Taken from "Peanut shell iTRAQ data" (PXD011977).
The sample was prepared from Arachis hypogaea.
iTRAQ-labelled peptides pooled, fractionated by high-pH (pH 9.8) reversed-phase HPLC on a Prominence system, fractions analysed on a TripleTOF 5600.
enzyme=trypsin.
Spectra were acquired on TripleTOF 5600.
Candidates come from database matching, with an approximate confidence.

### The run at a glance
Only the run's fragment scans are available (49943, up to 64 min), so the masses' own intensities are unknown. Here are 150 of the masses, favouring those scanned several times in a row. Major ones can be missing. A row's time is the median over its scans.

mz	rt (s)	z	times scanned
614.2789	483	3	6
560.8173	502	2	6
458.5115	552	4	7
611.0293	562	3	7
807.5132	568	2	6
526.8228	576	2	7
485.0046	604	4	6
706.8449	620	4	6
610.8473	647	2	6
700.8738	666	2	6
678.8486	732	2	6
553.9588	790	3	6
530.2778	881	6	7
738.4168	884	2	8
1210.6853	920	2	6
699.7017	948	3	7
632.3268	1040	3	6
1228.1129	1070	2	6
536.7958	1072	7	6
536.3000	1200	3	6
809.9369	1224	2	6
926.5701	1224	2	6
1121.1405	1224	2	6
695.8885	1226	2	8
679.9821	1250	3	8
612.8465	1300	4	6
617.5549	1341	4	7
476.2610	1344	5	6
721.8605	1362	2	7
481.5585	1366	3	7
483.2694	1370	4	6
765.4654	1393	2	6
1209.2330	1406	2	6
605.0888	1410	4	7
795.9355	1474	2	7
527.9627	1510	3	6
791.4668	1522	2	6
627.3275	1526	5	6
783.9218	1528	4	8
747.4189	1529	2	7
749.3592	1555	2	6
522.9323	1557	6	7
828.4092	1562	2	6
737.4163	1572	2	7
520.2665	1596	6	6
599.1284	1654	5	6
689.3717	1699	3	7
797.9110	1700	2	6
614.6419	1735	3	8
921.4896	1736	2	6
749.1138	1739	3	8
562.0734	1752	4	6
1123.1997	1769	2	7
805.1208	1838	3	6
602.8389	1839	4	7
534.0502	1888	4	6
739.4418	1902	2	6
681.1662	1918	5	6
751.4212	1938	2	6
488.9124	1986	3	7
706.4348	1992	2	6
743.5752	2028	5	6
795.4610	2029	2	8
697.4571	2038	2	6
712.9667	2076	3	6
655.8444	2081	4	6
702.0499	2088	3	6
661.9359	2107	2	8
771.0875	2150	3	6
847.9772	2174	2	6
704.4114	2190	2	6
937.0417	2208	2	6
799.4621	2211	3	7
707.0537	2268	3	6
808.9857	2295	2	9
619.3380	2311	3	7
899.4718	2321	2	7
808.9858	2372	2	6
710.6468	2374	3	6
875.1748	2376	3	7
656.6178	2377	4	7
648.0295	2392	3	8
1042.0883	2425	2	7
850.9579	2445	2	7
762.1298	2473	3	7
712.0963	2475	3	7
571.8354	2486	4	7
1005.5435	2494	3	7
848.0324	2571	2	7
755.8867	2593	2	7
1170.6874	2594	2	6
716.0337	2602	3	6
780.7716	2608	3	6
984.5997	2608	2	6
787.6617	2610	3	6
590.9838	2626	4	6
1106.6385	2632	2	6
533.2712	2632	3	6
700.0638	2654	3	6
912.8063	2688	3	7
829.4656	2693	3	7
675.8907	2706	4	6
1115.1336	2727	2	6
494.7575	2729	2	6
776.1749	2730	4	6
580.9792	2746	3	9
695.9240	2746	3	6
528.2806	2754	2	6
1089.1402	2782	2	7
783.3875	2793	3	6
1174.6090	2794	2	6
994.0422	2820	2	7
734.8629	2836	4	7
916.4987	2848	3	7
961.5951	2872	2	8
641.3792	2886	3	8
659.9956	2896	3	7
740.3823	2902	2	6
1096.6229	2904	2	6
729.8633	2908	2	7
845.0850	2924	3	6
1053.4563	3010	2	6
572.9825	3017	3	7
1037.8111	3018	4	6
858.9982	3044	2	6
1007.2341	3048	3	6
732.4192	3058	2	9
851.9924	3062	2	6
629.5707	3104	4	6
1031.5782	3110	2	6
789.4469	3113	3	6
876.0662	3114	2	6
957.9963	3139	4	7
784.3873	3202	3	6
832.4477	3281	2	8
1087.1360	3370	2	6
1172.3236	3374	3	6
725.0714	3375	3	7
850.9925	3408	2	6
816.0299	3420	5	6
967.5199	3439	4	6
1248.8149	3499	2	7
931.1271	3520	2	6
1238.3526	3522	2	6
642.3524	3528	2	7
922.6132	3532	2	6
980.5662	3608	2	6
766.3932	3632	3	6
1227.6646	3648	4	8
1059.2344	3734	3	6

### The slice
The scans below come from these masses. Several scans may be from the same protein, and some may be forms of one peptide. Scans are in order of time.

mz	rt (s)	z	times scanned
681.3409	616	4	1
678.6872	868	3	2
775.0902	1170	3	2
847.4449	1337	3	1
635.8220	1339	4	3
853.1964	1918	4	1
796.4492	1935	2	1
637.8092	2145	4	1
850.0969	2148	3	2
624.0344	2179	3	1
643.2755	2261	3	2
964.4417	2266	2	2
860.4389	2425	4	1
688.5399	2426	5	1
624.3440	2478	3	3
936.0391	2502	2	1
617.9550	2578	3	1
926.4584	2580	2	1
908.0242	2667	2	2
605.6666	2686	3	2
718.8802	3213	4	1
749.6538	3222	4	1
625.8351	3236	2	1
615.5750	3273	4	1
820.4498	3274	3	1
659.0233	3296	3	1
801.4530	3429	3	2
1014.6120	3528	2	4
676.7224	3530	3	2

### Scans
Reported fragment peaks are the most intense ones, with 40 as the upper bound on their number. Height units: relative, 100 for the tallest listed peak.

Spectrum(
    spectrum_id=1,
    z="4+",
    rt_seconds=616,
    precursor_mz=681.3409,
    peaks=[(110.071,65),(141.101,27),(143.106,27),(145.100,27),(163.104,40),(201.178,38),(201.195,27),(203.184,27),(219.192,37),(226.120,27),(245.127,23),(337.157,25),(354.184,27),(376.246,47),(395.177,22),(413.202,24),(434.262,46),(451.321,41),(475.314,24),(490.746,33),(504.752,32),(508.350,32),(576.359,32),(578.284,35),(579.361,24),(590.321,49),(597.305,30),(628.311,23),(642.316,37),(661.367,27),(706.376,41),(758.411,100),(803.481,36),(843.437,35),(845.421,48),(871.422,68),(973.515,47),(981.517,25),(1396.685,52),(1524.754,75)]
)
Best hit: (+304.21)-EYHHHFQLQPQQSPANTLSR
How sure: confident
What each peak is: 110.071 is imm H; 226.120 is int. QP; 245.127 is y2-NH3; 434.262 is b1; 504.752 is b5^2; 578.284 is b6^2; 590.321 is y5; 642.316 is b7^2; 661.367 is y6; 706.376 is a3; 758.411 is y7; 843.437 is a4; 871.422 is b4; 973.515 is y9; 1396.685 is b8; 1524.754 is b9

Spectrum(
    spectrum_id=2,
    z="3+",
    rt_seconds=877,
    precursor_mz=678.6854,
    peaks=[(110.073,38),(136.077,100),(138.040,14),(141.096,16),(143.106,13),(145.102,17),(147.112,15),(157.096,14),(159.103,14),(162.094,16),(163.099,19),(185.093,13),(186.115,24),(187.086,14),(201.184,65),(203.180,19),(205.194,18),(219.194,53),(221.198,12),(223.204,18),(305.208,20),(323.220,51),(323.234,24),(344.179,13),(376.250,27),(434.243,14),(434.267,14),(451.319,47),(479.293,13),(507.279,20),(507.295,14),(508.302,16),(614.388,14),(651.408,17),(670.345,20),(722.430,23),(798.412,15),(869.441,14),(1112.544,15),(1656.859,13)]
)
Best hit: (+304.21)-AMYQANETVAAEK(+304.21)
How sure: confident
What each peak is: 136.077 is imm Y; 376.250 is b1; 451.319 is y1; 479.293 is a2; 507.295 is b2; 651.408 is y3; 670.345 is b3; 722.430 is y4; 798.412 is b4; 869.441 is b5; 1112.544 is b7

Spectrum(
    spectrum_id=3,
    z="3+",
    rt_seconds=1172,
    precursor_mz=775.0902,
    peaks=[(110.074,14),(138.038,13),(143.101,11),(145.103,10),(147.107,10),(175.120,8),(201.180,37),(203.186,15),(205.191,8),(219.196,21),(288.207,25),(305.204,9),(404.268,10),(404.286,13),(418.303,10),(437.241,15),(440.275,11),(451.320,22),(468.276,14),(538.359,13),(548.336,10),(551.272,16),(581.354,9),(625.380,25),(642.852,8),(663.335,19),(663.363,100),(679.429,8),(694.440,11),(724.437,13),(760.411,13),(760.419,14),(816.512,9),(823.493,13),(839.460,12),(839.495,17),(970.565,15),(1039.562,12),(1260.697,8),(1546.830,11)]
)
Best hit: (+304.21)-VSGDPPLENATVDVSSK(+304.21)
How sure: confident
What each peak is: 404.286 is b1; 437.241 is int. PPLE; 451.320 is y1; 538.359 is y2; 548.336 is b3; 625.380 is y3; 663.363 is b4; 724.437 is y4; 760.411 is b5; 839.460 is b6-H2O; 970.565 is b7; 1546.830 is y12-NH3

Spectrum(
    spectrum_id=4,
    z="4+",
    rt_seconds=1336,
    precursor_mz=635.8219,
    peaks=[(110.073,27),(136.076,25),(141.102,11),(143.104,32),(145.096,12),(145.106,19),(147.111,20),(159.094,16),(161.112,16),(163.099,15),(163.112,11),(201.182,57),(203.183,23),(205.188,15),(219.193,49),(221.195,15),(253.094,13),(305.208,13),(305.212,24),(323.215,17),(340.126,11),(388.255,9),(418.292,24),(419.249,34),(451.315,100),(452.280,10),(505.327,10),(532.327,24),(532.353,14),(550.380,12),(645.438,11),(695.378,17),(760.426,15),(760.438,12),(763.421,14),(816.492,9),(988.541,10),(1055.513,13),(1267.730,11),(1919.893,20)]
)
Best hit: (+304.21)-FQDSEELQSHDLADAVK(+304.21)
How sure: fairly confident
What each peak is: 110.073 is imm H; 305.212 is cleaved tag; 340.126 is int. SHD; 451.315 is y1; 452.280 is b1; 550.380 is y2; 695.378 is b3; 1919.893 is b14

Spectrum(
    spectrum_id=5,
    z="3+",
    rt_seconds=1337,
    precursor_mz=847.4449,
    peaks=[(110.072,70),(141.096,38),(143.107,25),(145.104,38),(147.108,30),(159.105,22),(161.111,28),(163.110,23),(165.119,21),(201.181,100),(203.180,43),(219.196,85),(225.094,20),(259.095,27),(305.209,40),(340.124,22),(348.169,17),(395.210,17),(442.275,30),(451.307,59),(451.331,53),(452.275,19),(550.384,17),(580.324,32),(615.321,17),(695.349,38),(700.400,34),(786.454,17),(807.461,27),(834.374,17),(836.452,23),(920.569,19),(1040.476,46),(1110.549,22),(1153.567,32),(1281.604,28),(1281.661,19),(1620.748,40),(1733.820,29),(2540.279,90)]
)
Best hit: (+304.21)-FQDSEELQSHDLADAVK(+304.21)
How sure: fairly confident
What each peak is: 110.072 is imm H; 305.209 is cleaved tag; 340.124 is int. SHD; 452.275 is b1; 550.384 is y2; 920.569 is y6; 1040.476 is b6; 1153.567 is b7; 1281.604 is b8; 1620.748 is b11; 1733.820 is b12

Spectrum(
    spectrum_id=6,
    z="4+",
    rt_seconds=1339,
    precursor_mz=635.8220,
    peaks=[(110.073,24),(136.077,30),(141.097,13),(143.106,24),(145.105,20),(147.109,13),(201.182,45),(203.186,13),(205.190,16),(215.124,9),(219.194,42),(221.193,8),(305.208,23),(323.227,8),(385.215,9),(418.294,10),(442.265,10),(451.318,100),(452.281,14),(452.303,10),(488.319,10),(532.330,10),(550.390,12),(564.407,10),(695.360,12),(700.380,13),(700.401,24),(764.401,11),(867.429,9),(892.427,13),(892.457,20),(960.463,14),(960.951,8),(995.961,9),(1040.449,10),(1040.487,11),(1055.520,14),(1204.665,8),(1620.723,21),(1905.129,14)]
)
Same precursor as scan 4 and at about the same time. Recurring here: that scan's b1, y1 and y2.
Best hit: (+304.21)-FQDSEELQSHDLADAVK(+304.21)
How sure: confident
What each peak is: 110.073 is imm H; 451.318 is y1; 452.281 is b1; 550.390 is y2; 695.360 is b3; 764.401 is b4-H2O; 867.429 is b12^2; 960.463 is b14^2; 995.961 is b15^2; 1040.487 is b6; 1620.723 is b11

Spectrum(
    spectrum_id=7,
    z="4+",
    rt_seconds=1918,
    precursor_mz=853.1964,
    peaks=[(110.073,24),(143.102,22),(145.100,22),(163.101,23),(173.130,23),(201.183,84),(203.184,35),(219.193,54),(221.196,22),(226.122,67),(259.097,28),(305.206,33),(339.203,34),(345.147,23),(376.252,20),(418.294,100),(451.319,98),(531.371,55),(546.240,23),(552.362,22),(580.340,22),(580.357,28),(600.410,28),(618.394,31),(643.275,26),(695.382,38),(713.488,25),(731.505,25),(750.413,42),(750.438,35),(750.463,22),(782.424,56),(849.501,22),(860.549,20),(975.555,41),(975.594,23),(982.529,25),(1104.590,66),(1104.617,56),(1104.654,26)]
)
Best hit: (+304.21)-LISIEDEPQPQSNTDQSLQSLSDEK(+304.21)
How sure: fairly confident
What each peak is: 418.294 is b1; 451.319 is y1; 531.371 is b2; 580.357 is y2; 600.410 is b3-H2O; 695.382 is y3; 713.488 is b4-H2O; 731.505 is b4; 782.424 is y4; 860.549 is b5; 975.555 is b6; 982.529 is y6; 1104.617 is b7

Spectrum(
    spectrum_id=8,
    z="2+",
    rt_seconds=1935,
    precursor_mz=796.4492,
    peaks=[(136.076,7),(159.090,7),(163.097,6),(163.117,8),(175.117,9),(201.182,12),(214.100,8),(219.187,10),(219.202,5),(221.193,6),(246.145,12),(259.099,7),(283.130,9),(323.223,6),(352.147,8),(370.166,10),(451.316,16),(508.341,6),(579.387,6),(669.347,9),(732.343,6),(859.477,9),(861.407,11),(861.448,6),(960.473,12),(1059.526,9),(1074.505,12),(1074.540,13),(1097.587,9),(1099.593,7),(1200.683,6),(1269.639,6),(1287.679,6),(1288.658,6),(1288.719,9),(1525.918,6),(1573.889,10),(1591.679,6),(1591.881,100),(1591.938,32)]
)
Best hit: (+304.21)-SLLDTLNENLR
How sure: doubtful
Close rivals: (+304.21)-SLLDTLNENIR (doubtful)
These differ only by I and L, which have the same mass.
What each peak is for the first candidate: 175.117 is y1; 859.477 is y7; 1287.679 is b9-NH3

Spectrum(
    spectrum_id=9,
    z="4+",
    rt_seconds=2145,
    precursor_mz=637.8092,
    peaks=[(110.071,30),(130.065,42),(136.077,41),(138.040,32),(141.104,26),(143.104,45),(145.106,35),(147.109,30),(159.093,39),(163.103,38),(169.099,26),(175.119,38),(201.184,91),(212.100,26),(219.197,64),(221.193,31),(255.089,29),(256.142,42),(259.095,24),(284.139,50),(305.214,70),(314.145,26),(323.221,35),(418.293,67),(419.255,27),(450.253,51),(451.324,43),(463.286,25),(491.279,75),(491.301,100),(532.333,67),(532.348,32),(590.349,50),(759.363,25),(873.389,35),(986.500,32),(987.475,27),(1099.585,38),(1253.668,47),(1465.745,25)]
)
Best hit: (+304.21)-WVASTDSDPWILNHGDFQR
How sure: fairly confident
What each peak is: 110.071 is imm H; 159.093 is imm W; 175.119 is y1; 305.214 is cleaved tag; 450.253 is y3; 491.301 is b1; 590.349 is b2; 759.363 is y6; 873.389 is y7; 986.500 is y8; 1099.585 is y9

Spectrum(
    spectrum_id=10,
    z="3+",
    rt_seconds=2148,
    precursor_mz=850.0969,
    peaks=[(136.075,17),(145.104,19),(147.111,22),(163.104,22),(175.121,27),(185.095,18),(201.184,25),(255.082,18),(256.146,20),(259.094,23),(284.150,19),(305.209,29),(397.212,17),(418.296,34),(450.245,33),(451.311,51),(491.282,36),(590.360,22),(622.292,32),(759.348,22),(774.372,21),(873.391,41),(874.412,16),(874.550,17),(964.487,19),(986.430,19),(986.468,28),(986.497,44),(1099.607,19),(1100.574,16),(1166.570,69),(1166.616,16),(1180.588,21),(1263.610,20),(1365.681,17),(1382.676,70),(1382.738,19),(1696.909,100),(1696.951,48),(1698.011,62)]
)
Same neutral mass as scan 9, in a different charge state and at about the same time. The peaks in common include that scan's b2, y1, y3, y6 and y7.
Best hit: (+304.21)-WVASTDSDPWILNHGDFQR
How sure: confident
What each peak is: 175.121 is y1; 305.209 is cleaved tag; 450.245 is y3; 590.360 is b2; 622.292 is y5; 759.348 is y6; 873.391 is y7; 964.487 is b6; 986.468 is y8; 1166.570 is b8; 1263.610 is b9; 1365.681 is y11-NH3; 1382.676 is y11

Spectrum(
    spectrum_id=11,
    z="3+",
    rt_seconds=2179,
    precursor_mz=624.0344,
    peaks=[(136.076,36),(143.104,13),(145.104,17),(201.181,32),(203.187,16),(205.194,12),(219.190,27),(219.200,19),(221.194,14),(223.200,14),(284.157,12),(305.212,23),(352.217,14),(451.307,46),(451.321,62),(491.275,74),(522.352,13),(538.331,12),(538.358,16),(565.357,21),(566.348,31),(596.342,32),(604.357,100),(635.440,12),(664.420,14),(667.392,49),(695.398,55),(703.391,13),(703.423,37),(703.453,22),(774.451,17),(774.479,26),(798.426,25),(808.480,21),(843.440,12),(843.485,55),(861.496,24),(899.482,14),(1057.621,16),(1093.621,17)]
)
Best hit: (+304.21)-YGAVLAVDLVNK(+304.21)
How sure: confident
What each peak is: 136.076 is imm Y; 305.212 is cleaved tag; 451.321 is y1; 565.357 is y2; 596.342 is b3; 664.420 is y3; 695.398 is b4; 808.480 is b5; 861.496 is b6-H2O; 1093.621 is b8
Likely interfering peptide: (+304.21)-ADLVASLTMTDK(+304.21) [z=3] - 491.275 is b2; 604.357 is b3; 667.392 is y3; 703.423 is b4; 798.426 is y4

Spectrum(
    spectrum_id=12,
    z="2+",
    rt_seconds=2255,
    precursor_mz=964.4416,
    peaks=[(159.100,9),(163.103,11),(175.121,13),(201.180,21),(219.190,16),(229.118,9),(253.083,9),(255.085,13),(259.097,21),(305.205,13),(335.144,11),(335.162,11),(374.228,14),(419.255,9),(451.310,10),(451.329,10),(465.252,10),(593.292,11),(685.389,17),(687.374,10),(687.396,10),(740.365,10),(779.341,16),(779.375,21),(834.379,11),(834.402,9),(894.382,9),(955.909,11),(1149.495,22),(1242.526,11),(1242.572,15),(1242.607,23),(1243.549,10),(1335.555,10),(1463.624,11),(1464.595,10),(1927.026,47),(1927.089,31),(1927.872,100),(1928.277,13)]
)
Best hit: (+304.21)-C(+57.02)QFYMDMLAEC(+57.02)R
How sure: confident
What each peak is: 175.121 is y1; 335.144 is y2; 465.252 is b1; 593.292 is b2; 740.365 is b3; 779.341 is y6; 894.382 is y7; 955.909 is precursor-NH3^2; 1149.495 is b6; 1335.555 is y10; 1463.624 is y11

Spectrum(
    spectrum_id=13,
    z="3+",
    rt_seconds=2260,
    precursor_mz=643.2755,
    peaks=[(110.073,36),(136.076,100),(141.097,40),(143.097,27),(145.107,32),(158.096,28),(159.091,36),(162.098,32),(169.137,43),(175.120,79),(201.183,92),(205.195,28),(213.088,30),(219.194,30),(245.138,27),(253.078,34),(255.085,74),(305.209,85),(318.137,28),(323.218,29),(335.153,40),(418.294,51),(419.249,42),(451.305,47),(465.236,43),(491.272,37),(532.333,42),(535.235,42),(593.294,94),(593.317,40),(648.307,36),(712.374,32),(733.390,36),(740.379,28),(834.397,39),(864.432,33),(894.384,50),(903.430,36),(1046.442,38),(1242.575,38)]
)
Same neutral mass as scan 12, at another charge and at about the same time. Shared peaks include that scan's b2, b3, y1, y2 and y7.
Best hit: (+304.21)-C(+57.02)QFYMDMLAEC(+57.02)R
How sure: confident
What each peak is: 136.076 is imm Y; 175.120 is y1; 335.153 is y2; 465.236 is b1; 535.235 is y4; 593.294 is b2; 648.307 is y5; 712.374 is a3; 740.379 is b3; 894.384 is y7; 903.430 is b4

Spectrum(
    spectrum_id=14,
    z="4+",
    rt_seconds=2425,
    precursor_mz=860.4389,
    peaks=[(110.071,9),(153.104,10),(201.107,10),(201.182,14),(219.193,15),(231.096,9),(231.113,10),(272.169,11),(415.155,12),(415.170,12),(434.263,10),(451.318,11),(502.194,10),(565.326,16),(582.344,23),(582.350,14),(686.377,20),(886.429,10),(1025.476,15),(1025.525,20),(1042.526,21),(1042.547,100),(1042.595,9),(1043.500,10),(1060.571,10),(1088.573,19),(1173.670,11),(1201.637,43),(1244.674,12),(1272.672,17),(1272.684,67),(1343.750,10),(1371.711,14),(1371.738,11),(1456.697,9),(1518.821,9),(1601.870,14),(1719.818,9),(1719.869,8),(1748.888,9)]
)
Best hit: (+304.21)-ERPNEGTLAVFTEFSPMADPSFEPGRPR
How sure: fairly confident
What each peak is: 231.096 is int. TE; 272.169 is y2; 434.263 is b1; 565.326 is y5-NH3; 582.350 is y5; 686.377 is b10^2; 1025.476 is y18-H2O^2; 1025.525 is y9-NH3; 1042.547 is y9; 1060.571 is a7; 1088.573 is b7; 1201.637 is b8; 1272.684 is b9; 1343.750 is a10; 1371.738 is b10; 1456.697 is y13; 1518.821 is b11; 1601.870 is b12-H2O; 1748.888 is b13

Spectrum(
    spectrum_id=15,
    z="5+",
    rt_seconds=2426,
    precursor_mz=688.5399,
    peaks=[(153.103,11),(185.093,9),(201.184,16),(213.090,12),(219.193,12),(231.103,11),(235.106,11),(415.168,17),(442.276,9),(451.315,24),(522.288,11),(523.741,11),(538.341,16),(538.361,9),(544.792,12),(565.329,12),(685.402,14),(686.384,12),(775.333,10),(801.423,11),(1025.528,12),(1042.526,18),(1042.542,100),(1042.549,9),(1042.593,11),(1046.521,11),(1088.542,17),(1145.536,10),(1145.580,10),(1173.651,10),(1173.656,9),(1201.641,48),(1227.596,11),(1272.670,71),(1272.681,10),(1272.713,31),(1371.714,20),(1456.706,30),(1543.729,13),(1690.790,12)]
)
Same neutral mass as scan 14, at another charge and at about the same time. Shared peaks include that scan's b8, b9, b10^2, y9 and y13.
Best hit: (+304.21)-ERPNEGTLAVFTEFSPMADPSFEPGRPR
How sure: fairly confident
What each peak is: 185.093 is int. SP; 235.106 is int. FS; 544.792 is b7^2; 565.329 is y5-NH3; 686.384 is b10^2; 801.423 is b12-H2O^2; 1025.528 is y9-NH3; 1042.542 is y9; 1088.542 is b7; 1173.651 is a8; 1201.641 is b8; 1272.681 is b9; 1456.706 is y13; 1543.729 is y14; 1690.790 is y15

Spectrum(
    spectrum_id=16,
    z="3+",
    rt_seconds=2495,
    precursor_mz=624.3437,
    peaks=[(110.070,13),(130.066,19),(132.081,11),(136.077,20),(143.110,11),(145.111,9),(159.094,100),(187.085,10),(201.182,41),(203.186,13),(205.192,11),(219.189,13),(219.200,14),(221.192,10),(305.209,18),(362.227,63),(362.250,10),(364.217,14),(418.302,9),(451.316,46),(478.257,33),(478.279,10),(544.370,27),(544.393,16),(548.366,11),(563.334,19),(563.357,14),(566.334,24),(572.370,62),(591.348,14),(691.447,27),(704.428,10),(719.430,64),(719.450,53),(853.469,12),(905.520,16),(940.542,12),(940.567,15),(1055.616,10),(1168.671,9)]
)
Best hit: (+304.21)-GPLFWIDTADK(+304.21)
How sure: confident
What each peak is: 159.094 is imm W; 305.209 is cleaved tag; 362.227 is b1; 451.316 is y1; 544.370 is a3; 566.334 is y2; 572.370 is b3; 719.430 is b4; 853.469 is y5; 905.520 is b5

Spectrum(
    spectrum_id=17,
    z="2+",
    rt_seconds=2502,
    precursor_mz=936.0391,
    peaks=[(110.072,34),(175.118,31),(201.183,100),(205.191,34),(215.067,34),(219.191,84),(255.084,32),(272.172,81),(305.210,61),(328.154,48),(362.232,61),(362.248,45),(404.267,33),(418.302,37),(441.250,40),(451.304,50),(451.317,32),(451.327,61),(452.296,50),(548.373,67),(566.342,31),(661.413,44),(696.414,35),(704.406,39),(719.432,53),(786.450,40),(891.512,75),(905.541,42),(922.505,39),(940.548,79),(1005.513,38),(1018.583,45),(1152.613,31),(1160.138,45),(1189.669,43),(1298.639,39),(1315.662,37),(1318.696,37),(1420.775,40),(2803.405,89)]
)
Same neutral mass as scan 16, at another charge and at about the same time. Shared peaks include scan 16's b1, b4, y1 and y2.
Best hit: (+304.21)-GPLFWIDTADK(+304.21)
How sure: fairly confident
What each peak is: 305.210 is cleaved tag; 362.232 is b1; 451.317 is y1; 566.342 is y2; 719.432 is b4; 1018.583 is b6; 1152.613 is y7

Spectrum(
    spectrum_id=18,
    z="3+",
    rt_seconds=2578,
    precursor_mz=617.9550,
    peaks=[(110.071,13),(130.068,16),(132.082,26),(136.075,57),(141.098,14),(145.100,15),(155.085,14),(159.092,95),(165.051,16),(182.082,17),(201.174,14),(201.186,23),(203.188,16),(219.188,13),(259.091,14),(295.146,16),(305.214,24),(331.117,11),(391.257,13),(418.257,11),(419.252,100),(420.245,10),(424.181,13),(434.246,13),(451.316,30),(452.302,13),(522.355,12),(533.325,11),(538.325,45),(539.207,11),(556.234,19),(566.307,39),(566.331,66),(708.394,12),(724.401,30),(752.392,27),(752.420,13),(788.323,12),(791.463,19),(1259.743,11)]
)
Best hit: (+304.21)-NFWPGASENYSIY
How sure: fairly confident
What each peak is: 136.075 is imm Y; 159.092 is imm W; 182.082 is y1; 305.214 is cleaved tag; 391.257 is a1; 419.252 is b1; 538.325 is a2; 556.234 is int. PGASEN; 566.331 is b2; 724.401 is a3; 752.392 is b3

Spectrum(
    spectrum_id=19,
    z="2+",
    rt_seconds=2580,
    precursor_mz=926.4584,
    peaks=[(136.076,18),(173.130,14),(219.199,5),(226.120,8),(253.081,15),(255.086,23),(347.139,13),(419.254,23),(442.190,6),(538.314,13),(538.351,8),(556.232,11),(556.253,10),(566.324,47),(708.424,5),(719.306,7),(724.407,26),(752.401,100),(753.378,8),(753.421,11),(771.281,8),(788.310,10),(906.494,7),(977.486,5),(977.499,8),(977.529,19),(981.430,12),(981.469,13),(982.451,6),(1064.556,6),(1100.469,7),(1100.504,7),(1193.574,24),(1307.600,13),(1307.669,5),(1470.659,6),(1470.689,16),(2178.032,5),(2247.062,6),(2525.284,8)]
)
Same neutral mass as scan 18, in a different charge state and at about the same time. Recurring here: scan 18's b1, b2 and b3.
Best hit: (+304.21)-NFWPGASENYSIY
How sure: confident
What each peak is: 136.076 is imm Y; 226.120 is int. PGA; 419.254 is b1; 442.190 is int. PGASE; 556.232 is int. PGASEN; 566.324 is b2; 724.407 is a3; 752.401 is b3; 906.494 is b5; 977.529 is b6; 1064.556 is b7; 1100.504 is y10; 1193.574 is b8; 1470.689 is b10

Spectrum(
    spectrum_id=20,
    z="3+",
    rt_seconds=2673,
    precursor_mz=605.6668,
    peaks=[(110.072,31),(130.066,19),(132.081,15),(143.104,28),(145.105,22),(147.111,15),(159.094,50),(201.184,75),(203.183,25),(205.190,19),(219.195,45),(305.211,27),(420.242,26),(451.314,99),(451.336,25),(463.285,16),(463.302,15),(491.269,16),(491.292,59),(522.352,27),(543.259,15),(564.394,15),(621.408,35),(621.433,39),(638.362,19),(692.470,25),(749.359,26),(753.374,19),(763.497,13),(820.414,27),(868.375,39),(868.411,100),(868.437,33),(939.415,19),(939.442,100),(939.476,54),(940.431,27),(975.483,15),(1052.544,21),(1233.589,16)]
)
Best hit: (+304.21)-WFDDALAAGLK(+304.21)
How sure: confident
What each peak is: 159.094 is imm W; 305.211 is cleaved tag; 451.314 is y1; 463.302 is a1; 491.292 is b1; 564.394 is y2; 621.433 is y3; 638.362 is b2; 692.470 is y4; 753.374 is b3; 763.497 is y5; 868.411 is b4; 939.442 is b5; 1052.544 is b6

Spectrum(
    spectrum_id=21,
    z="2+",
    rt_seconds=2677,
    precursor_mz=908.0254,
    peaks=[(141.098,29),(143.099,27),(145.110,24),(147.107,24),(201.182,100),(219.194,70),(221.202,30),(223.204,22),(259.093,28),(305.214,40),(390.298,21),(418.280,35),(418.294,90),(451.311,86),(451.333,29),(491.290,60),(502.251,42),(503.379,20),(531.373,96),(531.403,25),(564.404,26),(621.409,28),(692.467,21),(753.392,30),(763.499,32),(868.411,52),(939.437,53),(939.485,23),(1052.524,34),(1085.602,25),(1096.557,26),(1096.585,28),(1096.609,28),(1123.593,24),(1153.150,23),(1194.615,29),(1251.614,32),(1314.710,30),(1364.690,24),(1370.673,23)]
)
The same neutral mass as scan 20, in a different charge state and at about the same time. Shared peaks include scan 20's b1, b4, b5, b6, y1, y2, y4 and y5.
Best hit: (+304.21)-WFDDALAAGLK(+304.21)
How sure: confident
What each peak is: 305.214 is cleaved tag; 451.311 is y1; 491.290 is b1; 564.404 is y2; 692.467 is y4; 753.392 is b3; 763.499 is y5; 868.411 is b4; 939.437 is b5; 1052.524 is b6; 1123.593 is b7; 1194.615 is b8; 1251.614 is b9; 1364.690 is b10

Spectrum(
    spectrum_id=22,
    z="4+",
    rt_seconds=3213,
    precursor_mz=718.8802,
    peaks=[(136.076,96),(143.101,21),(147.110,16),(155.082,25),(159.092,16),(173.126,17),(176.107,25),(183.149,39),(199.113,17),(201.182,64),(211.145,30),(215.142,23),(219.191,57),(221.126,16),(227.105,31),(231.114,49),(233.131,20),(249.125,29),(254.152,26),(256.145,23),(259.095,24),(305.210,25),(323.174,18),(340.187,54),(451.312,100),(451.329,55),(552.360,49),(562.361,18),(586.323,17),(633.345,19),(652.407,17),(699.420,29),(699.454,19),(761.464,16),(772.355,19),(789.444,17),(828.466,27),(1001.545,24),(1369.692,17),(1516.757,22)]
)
Best hit: no reliable match

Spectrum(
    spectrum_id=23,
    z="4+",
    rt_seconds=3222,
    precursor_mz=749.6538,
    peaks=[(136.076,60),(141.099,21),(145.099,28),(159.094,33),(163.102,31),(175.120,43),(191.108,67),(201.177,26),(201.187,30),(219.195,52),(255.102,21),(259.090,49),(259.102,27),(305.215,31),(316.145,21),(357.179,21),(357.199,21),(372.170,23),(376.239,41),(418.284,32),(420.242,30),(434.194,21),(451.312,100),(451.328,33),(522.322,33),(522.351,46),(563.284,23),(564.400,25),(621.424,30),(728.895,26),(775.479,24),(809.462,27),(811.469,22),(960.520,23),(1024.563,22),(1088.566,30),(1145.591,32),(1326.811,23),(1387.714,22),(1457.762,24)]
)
Best hit: (+304.21)-DHGVVFEGLESIVDVAGGTGMVAK(+304.21)
How sure: fairly confident
What each peak is: 357.199 is b4^2; 420.242 is b1; 451.312 is y1; 522.351 is y2; 621.424 is y3; 1024.563 is y8; 1088.566 is b7; 1145.591 is b8; 1387.714 is b10

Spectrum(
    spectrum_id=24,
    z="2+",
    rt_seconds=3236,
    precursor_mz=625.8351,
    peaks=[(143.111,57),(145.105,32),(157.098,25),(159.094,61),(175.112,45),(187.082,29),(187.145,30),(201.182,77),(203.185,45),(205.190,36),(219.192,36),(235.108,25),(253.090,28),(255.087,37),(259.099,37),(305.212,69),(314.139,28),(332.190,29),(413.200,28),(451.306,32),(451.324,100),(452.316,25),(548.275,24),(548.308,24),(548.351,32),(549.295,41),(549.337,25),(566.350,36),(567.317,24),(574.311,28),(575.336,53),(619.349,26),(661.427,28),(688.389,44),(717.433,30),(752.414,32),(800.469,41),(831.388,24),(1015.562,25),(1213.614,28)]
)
Best hit: no reliable match

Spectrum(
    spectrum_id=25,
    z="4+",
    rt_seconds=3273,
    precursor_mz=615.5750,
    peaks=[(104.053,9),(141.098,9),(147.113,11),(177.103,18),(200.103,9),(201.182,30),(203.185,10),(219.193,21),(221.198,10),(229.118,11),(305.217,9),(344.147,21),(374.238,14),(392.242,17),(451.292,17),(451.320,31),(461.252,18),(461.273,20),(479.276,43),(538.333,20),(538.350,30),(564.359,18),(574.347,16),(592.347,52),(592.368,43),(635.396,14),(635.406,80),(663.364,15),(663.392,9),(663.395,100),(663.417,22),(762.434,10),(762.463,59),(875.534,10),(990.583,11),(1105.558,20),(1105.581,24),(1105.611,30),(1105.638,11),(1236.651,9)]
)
Best hit: (+304.21)-SSLAVLDDMIAAGFEPSK(+304.21)
How sure: confident
What each peak is: 104.053 is imm M; 200.103 is int. AAG; 229.118 is int. LD; 344.147 is int. LDD; 392.242 is b1; 451.320 is y1; 461.273 is b2-H2O; 479.276 is b2; 538.350 is y2; 564.359 is a3; 574.347 is b3-H2O; 592.368 is b3; 635.406 is y3; 663.395 is b4; 762.463 is b5; 875.534 is b6; 990.583 is b7; 1105.611 is b8; 1236.651 is b9

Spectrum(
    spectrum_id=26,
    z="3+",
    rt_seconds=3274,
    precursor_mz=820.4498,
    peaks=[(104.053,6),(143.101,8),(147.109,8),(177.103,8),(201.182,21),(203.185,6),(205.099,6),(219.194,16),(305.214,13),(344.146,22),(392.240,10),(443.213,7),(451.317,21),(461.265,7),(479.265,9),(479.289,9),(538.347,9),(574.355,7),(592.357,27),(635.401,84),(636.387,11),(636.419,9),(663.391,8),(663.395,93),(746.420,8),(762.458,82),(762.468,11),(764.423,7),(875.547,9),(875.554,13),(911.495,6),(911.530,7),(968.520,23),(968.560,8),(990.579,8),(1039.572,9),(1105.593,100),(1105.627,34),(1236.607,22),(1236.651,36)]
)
The same neutral mass as scan 25, at another charge and at about the same time. Recurring here: scan 25's b5, b6, b7, b8, b9, y1, y2 and y3.
Best hit: (+304.21)-SSLAVLDDMIAAGFEPSK(+304.21)
How sure: confident
What each peak is: 104.053 is imm M; 305.214 is cleaved tag; 344.146 is int. LDD; 392.240 is b1; 443.213 is int. VLDD; 451.317 is y1; 461.265 is b2-H2O; 538.347 is y2; 574.355 is b3-H2O; 592.357 is b3; 635.401 is y3; 663.395 is b4; 762.468 is b5; 875.547 is b6; 911.530 is y5; 968.520 is y6; 990.579 is b7; 1039.572 is y7; 1105.593 is b8; 1236.651 is b9

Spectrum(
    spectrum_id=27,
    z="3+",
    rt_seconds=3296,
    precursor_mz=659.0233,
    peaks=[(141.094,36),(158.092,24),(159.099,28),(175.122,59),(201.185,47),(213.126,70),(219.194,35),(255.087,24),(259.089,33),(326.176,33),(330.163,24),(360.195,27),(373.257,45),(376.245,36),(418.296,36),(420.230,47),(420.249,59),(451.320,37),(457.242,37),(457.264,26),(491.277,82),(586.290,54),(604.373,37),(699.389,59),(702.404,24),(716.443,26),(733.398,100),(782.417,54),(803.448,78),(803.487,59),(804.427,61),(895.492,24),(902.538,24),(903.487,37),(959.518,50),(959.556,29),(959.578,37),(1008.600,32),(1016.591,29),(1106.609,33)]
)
Best hit: (+304.21)-DAIEAVLLM(+15.99)IENPAR
How sure: confident
What each peak is: 158.092 is y1-NH3; 175.122 is y1; 491.277 is b2; 586.290 is y5; 699.389 is y6; 733.398 is b4; 782.417 is y7-CH4SO; 804.427 is b5; 895.492 is y8-CH4SO; 1016.591 is b7

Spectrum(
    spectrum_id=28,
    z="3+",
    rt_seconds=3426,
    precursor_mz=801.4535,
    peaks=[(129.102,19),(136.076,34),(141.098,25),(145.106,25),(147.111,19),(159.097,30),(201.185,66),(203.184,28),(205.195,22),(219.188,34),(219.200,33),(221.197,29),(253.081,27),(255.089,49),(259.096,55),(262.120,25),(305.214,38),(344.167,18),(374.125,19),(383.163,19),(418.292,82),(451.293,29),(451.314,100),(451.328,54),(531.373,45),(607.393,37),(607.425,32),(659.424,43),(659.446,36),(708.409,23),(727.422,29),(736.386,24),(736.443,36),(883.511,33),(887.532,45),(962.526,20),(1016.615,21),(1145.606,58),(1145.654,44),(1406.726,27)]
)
Best hit: (+304.21)-LLQIDEEFNIFEGVK(+304.21)
How sure: confident
What each peak is: 418.292 is b1; 451.314 is y1; 531.373 is b2; 607.393 is y3; 659.446 is b3; 736.443 is y4; 883.511 is y5; 887.532 is b5; 1145.606 is b7; 1406.726 is b9

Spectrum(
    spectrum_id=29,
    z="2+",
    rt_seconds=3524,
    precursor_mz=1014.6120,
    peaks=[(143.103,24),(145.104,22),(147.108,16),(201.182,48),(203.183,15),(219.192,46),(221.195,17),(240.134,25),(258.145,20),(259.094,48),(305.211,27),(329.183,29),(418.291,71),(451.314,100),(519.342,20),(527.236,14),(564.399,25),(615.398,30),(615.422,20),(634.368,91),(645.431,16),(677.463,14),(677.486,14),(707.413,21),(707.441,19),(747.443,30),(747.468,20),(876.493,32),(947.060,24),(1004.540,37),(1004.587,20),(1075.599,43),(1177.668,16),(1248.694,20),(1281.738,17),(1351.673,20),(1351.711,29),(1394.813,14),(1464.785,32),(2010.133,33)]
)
Best hit: (+304.21)-LTDIEQAFELLK(+304.21)
How sure: confident
What each peak is: 305.211 is cleaved tag; 418.291 is b1; 451.314 is y1; 519.342 is b2; 564.399 is y2; 634.368 is b3; 677.486 is y3; 747.468 is b4; 876.493 is b5; 1004.540 is b6; 1075.599 is b7; 1281.738 is y8; 1351.711 is b9; 1394.813 is y9; 1464.785 is b10

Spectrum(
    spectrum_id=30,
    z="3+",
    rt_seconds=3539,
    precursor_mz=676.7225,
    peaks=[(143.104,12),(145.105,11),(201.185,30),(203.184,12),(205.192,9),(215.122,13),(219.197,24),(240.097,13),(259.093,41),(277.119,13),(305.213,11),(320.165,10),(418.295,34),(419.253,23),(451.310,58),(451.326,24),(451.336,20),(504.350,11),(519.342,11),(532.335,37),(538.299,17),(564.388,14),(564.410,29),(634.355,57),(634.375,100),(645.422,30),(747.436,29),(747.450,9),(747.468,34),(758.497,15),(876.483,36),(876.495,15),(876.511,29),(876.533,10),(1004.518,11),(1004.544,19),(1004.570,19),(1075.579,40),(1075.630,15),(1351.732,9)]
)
Same neutral mass as scan 29, at another charge and at about the same time. The peaks in common include scan 29's b2, b3, b4, b5, b6, b7, y1 and y2.
Best hit: (+304.21)-LTDIEQAFELLK(+304.21)
How sure: confident
What each peak is: 305.213 is cleaved tag; 418.295 is b1; 451.310 is y1; 519.342 is b2; 564.410 is y2; 634.375 is b3; 747.450 is b4; 876.495 is b5; 1004.544 is b6; 1075.579 is b7

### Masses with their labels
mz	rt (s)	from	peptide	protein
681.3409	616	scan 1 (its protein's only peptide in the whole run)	(+304.21)-EYHHHFQLQPQQSPANTLSR	ALOG domain-containing protein (A0A445DZQ8) (rests on one peptide)
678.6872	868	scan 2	(+304.21)-AMYQANETVAAEK(+304.21)	Pentacotripeptide-repeat region of PRORP domain-containing protein (A0A445D5P2)
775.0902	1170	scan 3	(+304.21)-VSGDPPLENATVDVSSK(+304.21)	UDP-glucuronate decarboxylase (A0A444Y7T3)
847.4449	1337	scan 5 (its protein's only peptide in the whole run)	(+304.21)-FQDSEELQSHDLADAVK(+304.21)	GPI-anchor transamidase (A0A444ZNW8) (rests on one peptide)
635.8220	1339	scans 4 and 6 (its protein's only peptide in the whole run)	(+304.21)-FQDSEELQSHDLADAVK(+304.21)	GPI-anchor transamidase (A0A444ZNW8) (rests on one peptide)
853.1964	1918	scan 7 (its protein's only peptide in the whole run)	(+304.21)-LISIEDEPQPQSNTDQSLQSLSDEK(+304.21)	Transglutaminase-like domain-containing protein (A0A445CNW0) (rests on one peptide)
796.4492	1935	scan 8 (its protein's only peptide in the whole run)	(+304.21)-SLLDTLNENLR (only a guess)	Tubulin-specific chaperone D (A0A444XUN8), if the peptide is right (rests on one peptide)
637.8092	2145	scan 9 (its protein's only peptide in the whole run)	(+304.21)-WVASTDSDPWILNHGDFQR	Alpha/beta hydrolase fold-3 domain-containing protein (A0A445D7E7) (rests on one peptide)
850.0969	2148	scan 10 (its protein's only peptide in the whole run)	(+304.21)-WVASTDSDPWILNHGDFQR	Alpha/beta hydrolase fold-3 domain-containing protein (A0A445D7E7) (rests on one peptide)
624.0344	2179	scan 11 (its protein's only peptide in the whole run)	(+304.21)-YGAVLAVDLVNK(+304.21)	SAC domain-containing protein (A0A444WUZ4) (rests on one peptide)
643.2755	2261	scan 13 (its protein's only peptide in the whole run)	(+304.21)-C(+57.02)QFYMDMLAEC(+57.02)R	CHCH domain-containing protein (A0A444WYV8) (rests on one peptide)
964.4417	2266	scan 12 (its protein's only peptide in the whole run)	(+304.21)-C(+57.02)QFYMDMLAEC(+57.02)R	CHCH domain-containing protein (A0A444WYV8) (rests on one peptide)
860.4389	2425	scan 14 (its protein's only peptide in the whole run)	(+304.21)-ERPNEGTLAVFTEFSPMADPSFEPGRPR	Protein ECERIFERUM 7 (A0A445D6L4) (rests on one peptide)
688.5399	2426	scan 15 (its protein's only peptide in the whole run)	(+304.21)-ERPNEGTLAVFTEFSPMADPSFEPGRPR	Protein ECERIFERUM 7 (A0A445D6L4) (rests on one peptide)
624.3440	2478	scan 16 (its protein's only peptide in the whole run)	(+304.21)-GPLFWIDTADK(+304.21)	Acetylornithine deacetylase (A0A444ZAW8) (rests on one peptide)
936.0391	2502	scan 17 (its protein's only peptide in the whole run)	(+304.21)-GPLFWIDTADK(+304.21)	Acetylornithine deacetylase (A0A444ZAW8) (rests on one peptide)
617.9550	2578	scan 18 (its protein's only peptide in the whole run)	(+304.21)-NFWPGASENYSIY	AIG1-type G domain-containing protein (A0A444ZX02) (rests on one peptide)
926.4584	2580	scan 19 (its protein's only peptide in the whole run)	(+304.21)-NFWPGASENYSIY	AIG1-type G domain-containing protein (A0A444ZX02) (rests on one peptide)
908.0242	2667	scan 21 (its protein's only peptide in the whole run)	(+304.21)-WFDDALAAGLK(+304.21)	NAD(P)H-hydrate epimerase (A0A445BTK6) (rests on one peptide)
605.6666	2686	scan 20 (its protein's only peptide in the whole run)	(+304.21)-WFDDALAAGLK(+304.21)	NAD(P)H-hydrate epimerase (A0A445BTK6) (rests on one peptide)
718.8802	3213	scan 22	unknown	-
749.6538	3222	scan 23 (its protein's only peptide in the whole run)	(+304.21)-DHGVVFEGLESIVDVAGGTGMVAK(+304.21)	isoflavone 7-O-methyltransferase (A0A445C0Y9) (rests on one peptide)
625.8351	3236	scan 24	unknown	-
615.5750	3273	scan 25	(+304.21)-SSLAVLDDMIAAGFEPSK(+304.21)	Pentacotripeptide-repeat region of PRORP domain-containing protein (A0A445D5P2)
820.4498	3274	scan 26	(+304.21)-SSLAVLDDMIAAGFEPSK(+304.21)	Pentacotripeptide-repeat region of PRORP domain-containing protein (A0A445D5P2)
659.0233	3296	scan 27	(+304.21)-DAIEAVLLM(+15.99)IENPAR	UDP-glucuronate decarboxylase (A0A444Y7T3)
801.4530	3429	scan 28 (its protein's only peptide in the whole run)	(+304.21)-LLQIDEEFNIFEGVK(+304.21)	Putative tRNA (cytidine(32)/guanosine(34)-2'-O)-methyltransferase (A0A445EB03) (rests on one peptide)
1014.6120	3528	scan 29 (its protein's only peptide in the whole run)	(+304.21)-LTDIEQAFELLK(+304.21)	Enoyl reductase (ER) domain-containing protein (A0A445A786) (rests on one peptide)
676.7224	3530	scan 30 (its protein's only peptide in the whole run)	(+304.21)-LTDIEQAFELLK(+304.21)	Enoyl reductase (ER) domain-containing protein (A0A445A786) (rests on one peptide)

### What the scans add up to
- Scans 2, 25 and 26: 2 peptides of Pentacotripeptide-repeat region of PRORP domain-containing protein (Ahy_A05g024234, A0A445D5P2). These scans cover residues 191-203 and 550-567 of its 619 residues.
- Scans 3 and 27: 2 peptides of UDP-glucuronate decarboxylase (Ahy_B08g093985, A0A444Y7T3). These scans cover residues 265-279 and 310-326 of its 387 residues.